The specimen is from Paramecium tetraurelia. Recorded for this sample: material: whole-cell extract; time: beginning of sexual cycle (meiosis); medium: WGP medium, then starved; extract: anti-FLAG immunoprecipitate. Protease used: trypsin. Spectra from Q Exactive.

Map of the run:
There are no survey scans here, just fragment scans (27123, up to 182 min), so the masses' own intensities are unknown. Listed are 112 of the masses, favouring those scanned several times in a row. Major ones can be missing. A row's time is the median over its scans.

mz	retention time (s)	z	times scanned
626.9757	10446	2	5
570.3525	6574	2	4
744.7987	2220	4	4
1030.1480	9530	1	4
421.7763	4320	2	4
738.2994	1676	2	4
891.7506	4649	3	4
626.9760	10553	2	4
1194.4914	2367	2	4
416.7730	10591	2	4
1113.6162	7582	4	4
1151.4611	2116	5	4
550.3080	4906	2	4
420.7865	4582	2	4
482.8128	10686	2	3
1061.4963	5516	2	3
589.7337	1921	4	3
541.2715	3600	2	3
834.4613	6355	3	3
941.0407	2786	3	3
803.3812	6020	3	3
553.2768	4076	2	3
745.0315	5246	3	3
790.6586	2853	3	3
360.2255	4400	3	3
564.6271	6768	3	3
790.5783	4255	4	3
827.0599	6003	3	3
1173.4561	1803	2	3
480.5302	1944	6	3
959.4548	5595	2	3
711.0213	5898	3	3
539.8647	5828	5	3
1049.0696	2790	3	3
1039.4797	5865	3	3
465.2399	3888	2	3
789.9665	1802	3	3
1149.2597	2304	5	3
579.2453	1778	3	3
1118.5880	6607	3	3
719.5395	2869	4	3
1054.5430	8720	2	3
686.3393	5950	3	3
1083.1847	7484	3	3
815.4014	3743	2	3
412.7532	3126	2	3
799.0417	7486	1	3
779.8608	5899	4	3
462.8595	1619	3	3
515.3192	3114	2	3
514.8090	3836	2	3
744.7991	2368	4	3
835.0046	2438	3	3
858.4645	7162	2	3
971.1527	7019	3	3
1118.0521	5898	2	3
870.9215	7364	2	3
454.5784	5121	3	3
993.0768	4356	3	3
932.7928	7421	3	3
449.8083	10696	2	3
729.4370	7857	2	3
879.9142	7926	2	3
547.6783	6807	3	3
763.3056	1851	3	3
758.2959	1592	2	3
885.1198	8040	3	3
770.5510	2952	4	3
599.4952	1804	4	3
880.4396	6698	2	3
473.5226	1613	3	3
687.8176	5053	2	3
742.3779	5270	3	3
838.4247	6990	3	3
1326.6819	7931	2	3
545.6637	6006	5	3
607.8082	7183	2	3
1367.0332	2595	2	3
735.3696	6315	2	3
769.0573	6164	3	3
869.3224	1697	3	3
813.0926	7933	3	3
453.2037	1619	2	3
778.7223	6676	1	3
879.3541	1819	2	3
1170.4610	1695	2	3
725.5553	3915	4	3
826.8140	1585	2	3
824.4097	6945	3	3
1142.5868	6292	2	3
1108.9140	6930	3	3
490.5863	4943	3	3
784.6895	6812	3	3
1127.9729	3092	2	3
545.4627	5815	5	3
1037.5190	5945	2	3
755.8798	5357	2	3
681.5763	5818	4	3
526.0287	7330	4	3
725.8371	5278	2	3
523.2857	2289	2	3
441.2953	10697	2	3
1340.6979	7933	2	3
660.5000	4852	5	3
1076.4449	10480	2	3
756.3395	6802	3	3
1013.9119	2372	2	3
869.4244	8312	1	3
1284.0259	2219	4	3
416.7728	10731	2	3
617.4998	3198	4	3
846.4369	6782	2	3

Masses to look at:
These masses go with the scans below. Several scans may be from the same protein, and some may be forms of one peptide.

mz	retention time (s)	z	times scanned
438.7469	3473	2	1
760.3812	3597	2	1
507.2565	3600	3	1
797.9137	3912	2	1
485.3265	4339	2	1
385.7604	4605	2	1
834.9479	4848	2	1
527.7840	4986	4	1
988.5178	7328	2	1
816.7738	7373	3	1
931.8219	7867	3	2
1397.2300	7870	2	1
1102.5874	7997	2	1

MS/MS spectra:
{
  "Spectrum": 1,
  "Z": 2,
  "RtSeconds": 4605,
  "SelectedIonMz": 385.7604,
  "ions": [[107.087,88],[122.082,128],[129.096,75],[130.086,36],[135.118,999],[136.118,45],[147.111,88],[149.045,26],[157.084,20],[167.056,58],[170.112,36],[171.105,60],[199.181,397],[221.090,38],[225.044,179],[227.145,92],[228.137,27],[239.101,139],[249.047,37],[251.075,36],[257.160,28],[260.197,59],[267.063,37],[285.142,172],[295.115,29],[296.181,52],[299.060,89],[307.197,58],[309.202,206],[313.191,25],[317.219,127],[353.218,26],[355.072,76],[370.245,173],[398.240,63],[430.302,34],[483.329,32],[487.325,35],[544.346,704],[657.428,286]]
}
Matches:
1. LLGGLGLK 99%
From: Major vault protein (GSPATT00038537001, A0CI16)
Ions assigned: y1-NH3 = 130.086 | y1 = 147.111 | a2 = 199.181 | y2 = 260.197 | y3 = 317.219 | y4 = 430.302 | y5 = 487.325 | y6 = 544.346 | y7 = 657.428

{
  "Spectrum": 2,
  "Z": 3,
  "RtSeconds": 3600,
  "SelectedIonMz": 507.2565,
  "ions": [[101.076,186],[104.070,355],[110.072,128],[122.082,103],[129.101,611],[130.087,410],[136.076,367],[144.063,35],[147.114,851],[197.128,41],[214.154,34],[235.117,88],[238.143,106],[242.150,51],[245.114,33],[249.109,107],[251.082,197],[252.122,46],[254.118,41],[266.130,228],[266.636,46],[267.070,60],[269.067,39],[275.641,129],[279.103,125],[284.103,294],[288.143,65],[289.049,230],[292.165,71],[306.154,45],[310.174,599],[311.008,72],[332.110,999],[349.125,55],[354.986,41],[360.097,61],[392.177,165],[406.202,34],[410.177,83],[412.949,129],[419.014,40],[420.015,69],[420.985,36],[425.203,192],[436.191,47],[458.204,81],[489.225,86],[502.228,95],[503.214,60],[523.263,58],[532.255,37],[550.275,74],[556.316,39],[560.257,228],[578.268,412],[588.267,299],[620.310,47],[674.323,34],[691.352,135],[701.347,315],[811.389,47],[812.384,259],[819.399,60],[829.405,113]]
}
Matches:
1. APHNSAIQLYDYK 99%
From: Major vault protein (GSPATT00038537001, A0CI16)
Ions assigned: H immonium = 110.072 | y1-H2O = 129.101 | y1-NH3 = 130.087 | Y immonium = 136.076 | y1 = 147.114 | int. IQ-CO = 214.154 | int. PH = 235.117 | int. IQ = 242.150 | b5-H2O^2+ = 245.114 | b5^2+ = 254.118 | b3-H2O = 288.143 | y2-H2O = 292.165 | b3 = 306.154 | y2 = 310.174 | int. LYD = 392.177 | y6-H2O^2+ = 406.202 | int. HNSA = 410.177 | y3 = 425.203 | int. PHNS = 436.191 | b5-H2O = 489.225 | b6-H2O = 560.257 | b6 = 578.268 | y4 = 588.267 | int. PHNSAI = 620.310 | b7-NH3 = 674.323 | b7 = 691.352 | y5 = 701.347 | y6-H2O = 811.389 | y6-NH3 = 812.384 | b8 = 819.399 | y6 = 829.405

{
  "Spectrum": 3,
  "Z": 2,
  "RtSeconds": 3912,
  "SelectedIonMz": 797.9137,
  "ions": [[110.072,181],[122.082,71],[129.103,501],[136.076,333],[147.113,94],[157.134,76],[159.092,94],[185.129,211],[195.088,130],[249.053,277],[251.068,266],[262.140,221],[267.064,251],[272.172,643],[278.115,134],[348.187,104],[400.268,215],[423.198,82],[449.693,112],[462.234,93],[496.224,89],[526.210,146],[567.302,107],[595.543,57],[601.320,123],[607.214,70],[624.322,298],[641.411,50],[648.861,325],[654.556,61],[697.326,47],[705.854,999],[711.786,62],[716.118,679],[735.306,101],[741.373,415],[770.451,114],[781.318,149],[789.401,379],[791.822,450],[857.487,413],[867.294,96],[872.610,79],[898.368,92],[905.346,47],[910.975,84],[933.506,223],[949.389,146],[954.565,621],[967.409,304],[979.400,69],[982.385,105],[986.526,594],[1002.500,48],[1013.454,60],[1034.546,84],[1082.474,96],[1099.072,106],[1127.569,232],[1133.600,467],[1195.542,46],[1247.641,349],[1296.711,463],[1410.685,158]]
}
Matches:
1. IAYNFESEQLKPR 99%
From: Major vault protein (GSPATT00038537001, A0CI16)
Ions assigned: Y immonium = 136.076 | a2 = 157.134 | b2 = 185.129 | y2 = 272.172 | int. YN = 278.115 | b3 = 348.187 | y3 = 400.268 | b4 = 462.234 | y9^2+ = 567.302 | y10^2+ = 624.322 | y5 = 641.411 | y11^2+ = 705.854 | y12^2+ = 741.373 | y6 = 770.451 | prec-NH3^2+ = 789.401 | y7 = 857.487 | y8 = 986.526 | b9 = 1082.474 | y9 = 1133.600 | y10 = 1247.641 | y11 = 1410.685
Apparently also in the isolation window: HGEVCPASWKPGQATIKPDIEK, charge 3, m/z 797.74; its peaks: y1 = 147.113 | b2 = 195.088 | b4 = 423.198 | b5 = 526.210 | y5 = 601.320 | b9 = 967.409 | y12 = 1296.711

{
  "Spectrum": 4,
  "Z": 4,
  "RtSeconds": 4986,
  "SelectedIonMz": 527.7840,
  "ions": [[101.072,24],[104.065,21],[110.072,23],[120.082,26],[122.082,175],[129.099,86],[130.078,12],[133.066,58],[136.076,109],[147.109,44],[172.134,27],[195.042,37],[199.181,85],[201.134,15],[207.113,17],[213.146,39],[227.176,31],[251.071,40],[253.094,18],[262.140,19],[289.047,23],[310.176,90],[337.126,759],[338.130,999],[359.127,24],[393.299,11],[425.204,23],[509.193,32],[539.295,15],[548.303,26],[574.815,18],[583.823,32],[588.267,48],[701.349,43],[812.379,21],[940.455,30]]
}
Relative to scan 2, this peptide measures about 588.36 Da heavier. Shared peaks include scan 2's y2, y3, y4 and y5. Moved by the same mass, divided by the ion's charge: that scan's b5^2+ to 548.303 (b10^2+ here).
Matches:
1. IISFKAPHNSAIQLYDYK 90%
From: Major vault protein (GSPATT00038537001, A0CI16)
Ions assigned: Q immonium = 101.072 | H immonium = 110.072 | F immonium = 120.082 | Y immonium = 136.076 | a2 = 199.181 | b2 = 227.176 | y2 = 310.176 | y3 = 425.204 | b10-H2O^2+ = 539.295 | b10^2+ = 548.303 | b11-H2O^2+ = 574.815 | b11^2+ = 583.823 | y4 = 588.267 | y5 = 701.349 | y6-NH3 = 812.379

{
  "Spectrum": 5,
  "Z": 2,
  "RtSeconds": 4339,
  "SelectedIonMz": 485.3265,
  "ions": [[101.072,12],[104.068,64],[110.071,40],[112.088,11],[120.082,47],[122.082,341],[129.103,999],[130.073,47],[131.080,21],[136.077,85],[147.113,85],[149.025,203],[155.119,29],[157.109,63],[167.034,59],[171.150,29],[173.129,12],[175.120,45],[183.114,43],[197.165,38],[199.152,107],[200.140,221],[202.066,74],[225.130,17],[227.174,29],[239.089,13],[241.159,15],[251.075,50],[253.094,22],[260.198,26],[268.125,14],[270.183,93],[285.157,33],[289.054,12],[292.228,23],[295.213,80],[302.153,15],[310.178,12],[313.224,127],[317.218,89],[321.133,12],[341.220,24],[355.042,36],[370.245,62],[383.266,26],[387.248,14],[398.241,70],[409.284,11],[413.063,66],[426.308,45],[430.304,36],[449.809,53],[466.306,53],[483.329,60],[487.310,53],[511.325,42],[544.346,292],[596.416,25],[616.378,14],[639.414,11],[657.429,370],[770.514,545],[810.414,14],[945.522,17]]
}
Against scan 1, this peptide measures about 199.13 Da heavier. Recurring here: that scan's y1, y2, y3, y4, y6 and y7.
Matches:
1. AKLLGGLGLK 99%
From: Major vault protein (GSPATT00038537001, A0CI16)
Ions assigned: y1-H2O = 129.103 | y1 = 147.113 | b2-NH3 = 183.114 | b2 = 200.140 | int. LL = 227.174 | y2 = 260.198 | int. GGLG = 285.157 | b3-H2O = 295.213 | b3 = 313.224 | y3 = 317.218 | int. LLGG = 341.220 | b4-NH3 = 409.284 | b4 = 426.308 | y4 = 430.304 | y9^2+ = 449.809 | b5-NH3 = 466.306 | b5 = 483.329 | y6 = 544.346 | y7 = 657.429 | y8 = 770.514

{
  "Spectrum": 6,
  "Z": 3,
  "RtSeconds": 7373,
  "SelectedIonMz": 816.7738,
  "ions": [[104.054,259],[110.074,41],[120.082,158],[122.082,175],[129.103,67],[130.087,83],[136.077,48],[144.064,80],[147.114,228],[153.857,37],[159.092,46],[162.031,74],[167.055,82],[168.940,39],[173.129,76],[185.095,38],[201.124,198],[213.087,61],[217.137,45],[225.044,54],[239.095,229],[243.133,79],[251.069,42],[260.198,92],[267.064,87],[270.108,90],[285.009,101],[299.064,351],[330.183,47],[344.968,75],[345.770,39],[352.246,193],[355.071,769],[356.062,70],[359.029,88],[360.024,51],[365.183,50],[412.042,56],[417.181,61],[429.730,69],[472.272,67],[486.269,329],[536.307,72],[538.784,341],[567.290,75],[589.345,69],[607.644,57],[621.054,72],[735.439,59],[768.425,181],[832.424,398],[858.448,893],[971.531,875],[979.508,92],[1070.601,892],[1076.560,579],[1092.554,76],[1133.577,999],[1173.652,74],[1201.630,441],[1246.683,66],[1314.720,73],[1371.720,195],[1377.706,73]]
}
Matches:
1. SRVVFGPDLVMLGPDEQFTVIK isolated at M+1 99%
From: Major vault protein (GSPATT00038537001, A0CI16)
Ions assigned: M immonium = 104.054 | F immonium = 120.082 | y1-H2O = 129.103 | y1-NH3 = 130.087 | y1 = 147.114 | int. TV-CO = 173.129 | int. TV = 201.124 | int. PD = 213.087 | y2 = 260.198 | int. GPD = 270.108 | b8^2+ = 429.730 | b9^2+ = 486.269 | y9^2+ = 538.784 | y10^2+ = 567.290 | b5 = 589.345 | y6 = 735.439 | b8 = 858.448 | b9 = 971.531 | y8 = 979.508 | b10 = 1070.601 | y9 = 1076.560 | y10 = 1133.577 | b11 = 1201.630 | b12 = 1314.720 | y12 = 1377.706

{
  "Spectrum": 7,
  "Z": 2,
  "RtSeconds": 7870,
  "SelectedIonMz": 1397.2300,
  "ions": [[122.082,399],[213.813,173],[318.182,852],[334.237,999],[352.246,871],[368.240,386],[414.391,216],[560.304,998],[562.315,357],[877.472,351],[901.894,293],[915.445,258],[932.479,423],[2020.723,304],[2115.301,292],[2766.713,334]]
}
Matches:
1. GFLVTDGKNPINLFNTANGFIGENLK 60%
From: Major vault protein (GSPATT00038537001, A0CI16), if the peptide is right
Ions assigned: b3 = 318.182 | y5 = 560.304 | y8 = 877.472 | b9-NH3 = 915.445 | b9 = 932.479

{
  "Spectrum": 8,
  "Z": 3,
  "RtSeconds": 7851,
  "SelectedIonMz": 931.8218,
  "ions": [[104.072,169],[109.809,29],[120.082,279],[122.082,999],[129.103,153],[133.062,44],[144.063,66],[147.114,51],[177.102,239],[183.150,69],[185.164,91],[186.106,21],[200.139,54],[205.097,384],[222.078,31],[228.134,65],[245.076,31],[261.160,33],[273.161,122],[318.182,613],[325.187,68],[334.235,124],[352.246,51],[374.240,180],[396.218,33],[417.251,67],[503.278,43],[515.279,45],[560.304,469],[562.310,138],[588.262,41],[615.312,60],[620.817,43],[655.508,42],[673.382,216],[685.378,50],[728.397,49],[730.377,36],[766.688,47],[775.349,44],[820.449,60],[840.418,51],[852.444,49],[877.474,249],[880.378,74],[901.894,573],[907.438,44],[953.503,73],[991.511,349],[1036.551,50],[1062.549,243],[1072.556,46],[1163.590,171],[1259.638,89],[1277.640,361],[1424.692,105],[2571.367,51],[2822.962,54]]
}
Matches:
1. GFLVTDGKNPINLFNTANGFIGENLK 99%
From: Major vault protein (GSPATT00038537001, A0CI16)
Ions assigned: F immonium = 120.082 | y1 = 147.114 | a2 = 177.102 | int. IN-CO = 200.139 | b2 = 205.097 | int. IN = 228.134 | int. FL = 261.160 | b3 = 318.182 | int. NPI = 325.187 | y3 = 374.240 | b4 = 417.251 | y4 = 503.278 | b10^2+ = 515.279 | y5 = 560.304 | b6-H2O = 615.312 | y6 = 673.382 | b13^2+ = 685.378 | y7 = 820.449 | y8 = 877.474 | y9 = 991.511 | y10 = 1062.549 | y20-NH3^2+ = 1072.556 | y11 = 1163.590 | y12-H2O = 1259.638 | y12 = 1277.640 | y13 = 1424.692 | y24-H2O = 2571.367

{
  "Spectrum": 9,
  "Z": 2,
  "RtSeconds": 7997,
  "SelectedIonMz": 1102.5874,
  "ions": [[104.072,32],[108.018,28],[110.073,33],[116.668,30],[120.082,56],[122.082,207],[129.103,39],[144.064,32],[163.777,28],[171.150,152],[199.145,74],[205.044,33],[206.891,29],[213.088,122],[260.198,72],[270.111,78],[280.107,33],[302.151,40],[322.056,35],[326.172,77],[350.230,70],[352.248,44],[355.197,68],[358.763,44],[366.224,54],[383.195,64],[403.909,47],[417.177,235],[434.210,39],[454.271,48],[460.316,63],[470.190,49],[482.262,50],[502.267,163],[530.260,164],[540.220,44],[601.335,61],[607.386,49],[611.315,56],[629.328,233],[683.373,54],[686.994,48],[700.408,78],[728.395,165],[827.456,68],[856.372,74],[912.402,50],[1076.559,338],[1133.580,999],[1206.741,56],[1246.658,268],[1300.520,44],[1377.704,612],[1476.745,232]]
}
Matches:
1. VVFGPDLVMLGPDEQFTVIK 90%
From: Major vault protein (GSPATT00038537001, A0CI16)
Ions assigned: F immonium = 120.082 | y1-H2O = 129.103 | a2 = 171.150 | b2 = 199.145 | int. PD = 213.088 | y2 = 260.198 | int. FGP = 302.151 | int. PDL = 326.172 | int. FGPD = 417.177 | y4 = 460.316 | int. PDEQ = 470.190 | y5 = 607.386 | b7 = 728.395 | b8 = 827.456 | y9 = 1076.559 | y10 = 1133.580 | y11 = 1246.658 | y12 = 1377.704

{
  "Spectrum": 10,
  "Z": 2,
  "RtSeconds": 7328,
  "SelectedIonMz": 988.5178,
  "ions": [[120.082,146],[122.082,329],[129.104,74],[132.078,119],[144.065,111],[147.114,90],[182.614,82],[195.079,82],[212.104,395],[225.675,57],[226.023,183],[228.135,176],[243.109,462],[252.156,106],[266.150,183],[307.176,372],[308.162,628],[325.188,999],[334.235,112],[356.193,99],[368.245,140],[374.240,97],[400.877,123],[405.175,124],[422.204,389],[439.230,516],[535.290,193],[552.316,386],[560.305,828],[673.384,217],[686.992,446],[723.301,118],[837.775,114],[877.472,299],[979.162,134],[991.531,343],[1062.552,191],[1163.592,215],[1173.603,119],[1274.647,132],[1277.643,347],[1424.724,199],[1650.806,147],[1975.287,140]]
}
Against scan 8, the neutral mass is about 817.42 Da lighter. Recurring here: that scan's y3, y5, y6, y8, y9, y10, y11 and y12.
Matches:
1. NPINLFNTANGFIGENLK 99%
From: Major vault protein (GSPATT00038537001, A0CI16)
Ions assigned: F immonium = 120.082 | y1-H2O = 129.104 | y1 = 147.114 | b2-NH3 = 195.079 | b2 = 212.104 | int. IN = 228.135 | int. ANG = 243.109 | b3-H2O = 307.176 | b3-NH3 = 308.162 | b3 = 325.188 | y3 = 374.240 | b4-NH3 = 422.204 | b4 = 439.230 | b5-NH3 = 535.290 | b5 = 552.316 | y5 = 560.305 | y6 = 673.384 | y8 = 877.472 | y9 = 991.531 | y10 = 1062.552 | y11 = 1163.592 | y12 = 1277.643 | y13 = 1424.724

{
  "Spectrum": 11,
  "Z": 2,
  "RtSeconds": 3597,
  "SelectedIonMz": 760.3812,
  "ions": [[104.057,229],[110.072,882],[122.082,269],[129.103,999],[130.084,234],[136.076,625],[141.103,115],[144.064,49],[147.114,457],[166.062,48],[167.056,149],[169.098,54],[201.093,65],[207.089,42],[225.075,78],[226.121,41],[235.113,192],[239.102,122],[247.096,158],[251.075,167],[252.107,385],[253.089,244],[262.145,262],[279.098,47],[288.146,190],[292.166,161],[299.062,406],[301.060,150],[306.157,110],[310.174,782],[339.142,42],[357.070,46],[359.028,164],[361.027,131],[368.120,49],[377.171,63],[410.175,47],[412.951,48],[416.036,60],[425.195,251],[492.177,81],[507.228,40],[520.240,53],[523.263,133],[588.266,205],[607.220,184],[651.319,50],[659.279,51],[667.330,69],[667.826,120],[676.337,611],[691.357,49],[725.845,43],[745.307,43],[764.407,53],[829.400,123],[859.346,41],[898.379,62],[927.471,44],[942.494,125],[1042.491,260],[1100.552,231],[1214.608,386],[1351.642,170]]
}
The same neutral mass as scan 2, in a different charge state and at about the same time. The peaks in common include scan 2's b3, b7, y1, y2, y3, y4 and y6.
Matches:
1. APHNSAIQLYDYK 99%
From: Major vault protein (GSPATT00038537001, A0CI16)
Ions assigned: H immonium = 110.072 | y1-H2O = 129.103 | y1-NH3 = 130.084 | Y immonium = 136.076 | a2 = 141.103 | y1 = 147.114 | b2 = 169.098 | int. HN = 252.107 | int. YD = 279.098 | b3-H2O = 288.146 | y2-H2O = 292.166 | b3 = 306.157 | y2 = 310.174 | int. HNS = 339.142 | y3 = 425.195 | b5 = 507.228 | int. QLYD = 520.240 | y4 = 588.266 | y11-H2O^2+ = 667.330 | y11-NH3^2+ = 667.826 | y11^2+ = 676.337 | b7 = 691.357 | y6 = 829.400 | y7 = 942.494 | y9 = 1100.552 | y10 = 1214.608 | y11 = 1351.642

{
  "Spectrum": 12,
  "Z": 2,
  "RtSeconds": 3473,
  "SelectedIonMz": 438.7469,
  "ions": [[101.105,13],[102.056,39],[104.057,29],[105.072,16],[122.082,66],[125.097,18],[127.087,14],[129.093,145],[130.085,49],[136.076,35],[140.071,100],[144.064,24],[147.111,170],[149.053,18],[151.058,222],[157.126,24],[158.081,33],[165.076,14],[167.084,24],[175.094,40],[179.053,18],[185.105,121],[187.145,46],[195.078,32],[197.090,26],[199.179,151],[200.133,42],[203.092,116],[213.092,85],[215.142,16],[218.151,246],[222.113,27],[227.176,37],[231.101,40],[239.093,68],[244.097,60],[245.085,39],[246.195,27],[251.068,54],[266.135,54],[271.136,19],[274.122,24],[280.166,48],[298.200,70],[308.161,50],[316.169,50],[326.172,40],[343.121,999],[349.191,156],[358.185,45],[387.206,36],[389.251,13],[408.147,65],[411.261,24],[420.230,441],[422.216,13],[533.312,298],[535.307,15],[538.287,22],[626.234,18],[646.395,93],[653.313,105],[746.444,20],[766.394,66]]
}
Matches:
1. ETIIAMAK 99%
From: Major vault protein (GSPATT00038537001, A0CI16)
Ions assigned: a1 = 102.056 | y1-NH3 = 130.085 | y1 = 147.111 | y2 = 218.151 | b2 = 231.101 | int. AMA = 274.122 | int. IAM = 316.169 | b3-H2O = 326.172 | y3 = 349.191 | int. IAMA = 387.206 | y4 = 420.230 | y5 = 533.312 | y6 = 646.395

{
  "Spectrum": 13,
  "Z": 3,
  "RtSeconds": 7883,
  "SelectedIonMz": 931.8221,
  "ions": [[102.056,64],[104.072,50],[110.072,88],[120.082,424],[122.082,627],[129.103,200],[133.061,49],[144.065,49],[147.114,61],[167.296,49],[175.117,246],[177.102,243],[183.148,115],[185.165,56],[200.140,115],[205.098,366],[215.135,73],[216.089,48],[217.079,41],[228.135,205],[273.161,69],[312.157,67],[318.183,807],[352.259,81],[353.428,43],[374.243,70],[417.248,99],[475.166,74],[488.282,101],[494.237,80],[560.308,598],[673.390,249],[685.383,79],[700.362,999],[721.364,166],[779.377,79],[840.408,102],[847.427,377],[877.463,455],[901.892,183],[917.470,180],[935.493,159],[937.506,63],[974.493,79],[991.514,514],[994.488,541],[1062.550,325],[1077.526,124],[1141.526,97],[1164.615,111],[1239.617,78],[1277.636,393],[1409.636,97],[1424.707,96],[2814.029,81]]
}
Same precursor as scan 8. Recurring here: that scan's y3, y5, y6, y8, y9, y10, y12 and y13.
Matches:
1. GFLVTDGKNPINLFNTANGFIGENLK 90%
From: Major vault protein (GSPATT00038537001, A0CI16)
Ions assigned: E immonium = 102.056 | F immonium = 120.082 | y1-H2O = 129.103 | y1 = 147.114 | a2 = 177.102 | b2 = 205.098 | b3 = 318.183 | y3 = 374.243 | b4 = 417.248 | y5 = 560.308 | y6 = 673.390 | b13^2+ = 685.383 | y8 = 877.463 | y9-NH3 = 974.493 | y9 = 991.514 | y10 = 1062.550 | b12-NH3 = 1239.617 | y12 = 1277.636 | y13 = 1424.707
Apparently also in the isolation window: NIEHNITITDEELQM(ox)FFPDVVDR, charge 3, m/z 931.11; its peaks: b2 = 228.135 | y4 = 488.282 | b4 = 494.237 | y6 = 700.362 | b6 = 721.364 | y7 = 847.427 | b8 = 935.493

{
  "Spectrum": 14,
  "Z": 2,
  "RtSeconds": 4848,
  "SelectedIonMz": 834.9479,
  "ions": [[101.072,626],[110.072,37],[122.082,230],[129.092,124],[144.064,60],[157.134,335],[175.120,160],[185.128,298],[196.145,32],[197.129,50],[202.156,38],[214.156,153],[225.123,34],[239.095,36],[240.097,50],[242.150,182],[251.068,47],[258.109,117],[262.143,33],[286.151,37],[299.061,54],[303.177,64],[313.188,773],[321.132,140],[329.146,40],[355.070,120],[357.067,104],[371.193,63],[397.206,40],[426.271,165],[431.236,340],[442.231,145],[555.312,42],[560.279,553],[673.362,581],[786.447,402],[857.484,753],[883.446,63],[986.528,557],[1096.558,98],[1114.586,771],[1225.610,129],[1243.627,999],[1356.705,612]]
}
Matches:
1. ALQIEQEALLEQQR 99%
From: Major vault protein (GSPATT00038537001, A0CI16)
Ions assigned: Q immonium = 101.072 | a2 = 157.134 | y1 = 175.120 | b2 = 185.128 | int. LQ-CO = 214.156 | int. EQ-H2O = 240.097 | int. LQ = 242.150 | int. EQ = 258.109 | y2-NH3 = 286.151 | y2 = 303.177 | b3 = 313.188 | int. QEA = 329.146 | int. QIE = 371.193 | b4 = 426.271 | y3 = 431.236 | int. QEAL = 442.231 | b5 = 555.312 | y4 = 560.279 | y5 = 673.362 | y6 = 786.447 | y7 = 857.484 | b8 = 883.446 | y8 = 986.528 | y9 = 1114.586 | y10-H2O = 1225.610 | y10 = 1243.627 | y11 = 1356.705

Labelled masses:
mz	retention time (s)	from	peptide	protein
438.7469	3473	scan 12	ETIIAMAK	Major vault protein (A0CI16)
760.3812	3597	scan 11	APHNSAIQLYDYK	Major vault protein (A0CI16)
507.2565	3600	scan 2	APHNSAIQLYDYK	Major vault protein (A0CI16)
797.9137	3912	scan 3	IAYNFESEQLKPR	Major vault protein (A0CI16)
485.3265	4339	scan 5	AKLLGGLGLK	Major vault protein (A0CI16)
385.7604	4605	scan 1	LLGGLGLK	Major vault protein (A0CI16)
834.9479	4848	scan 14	ALQIEQEALLEQQR	Major vault protein (A0CI16)
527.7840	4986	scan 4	IISFKAPHNSAIQLYDYK	Major vault protein (A0CI16)
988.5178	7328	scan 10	NPINLFNTANGFIGENLK	Major vault protein (A0CI16)
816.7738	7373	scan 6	SRVVFGPDLVMLGPDEQFTVIK isolated at M+1	Major vault protein (A0CI16)
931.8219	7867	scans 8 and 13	GFLVTDGKNPINLFNTANGFIGENLK	Major vault protein (A0CI16)
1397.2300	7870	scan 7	GFLVTDGKNPINLFNTANGFIGENLK (uncertain)	Major vault protein (A0CI16), if the peptide is right
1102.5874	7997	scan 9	VVFGPDLVMLGPDEQFTVIK	Major vault protein (A0CI16)

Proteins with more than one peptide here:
- Scans 1, 2, 3, 4, 5, 6, 8, 9, 10, 11, 12, 13 and 14: 11 peptides of Major vault protein (GSPATT00038537001, A0CI16). These scans cover residues 446-458, 463-480, 484-505, 744-757, 799-806 and 813-848 of its 848 residues. Scan 7 may belong here too.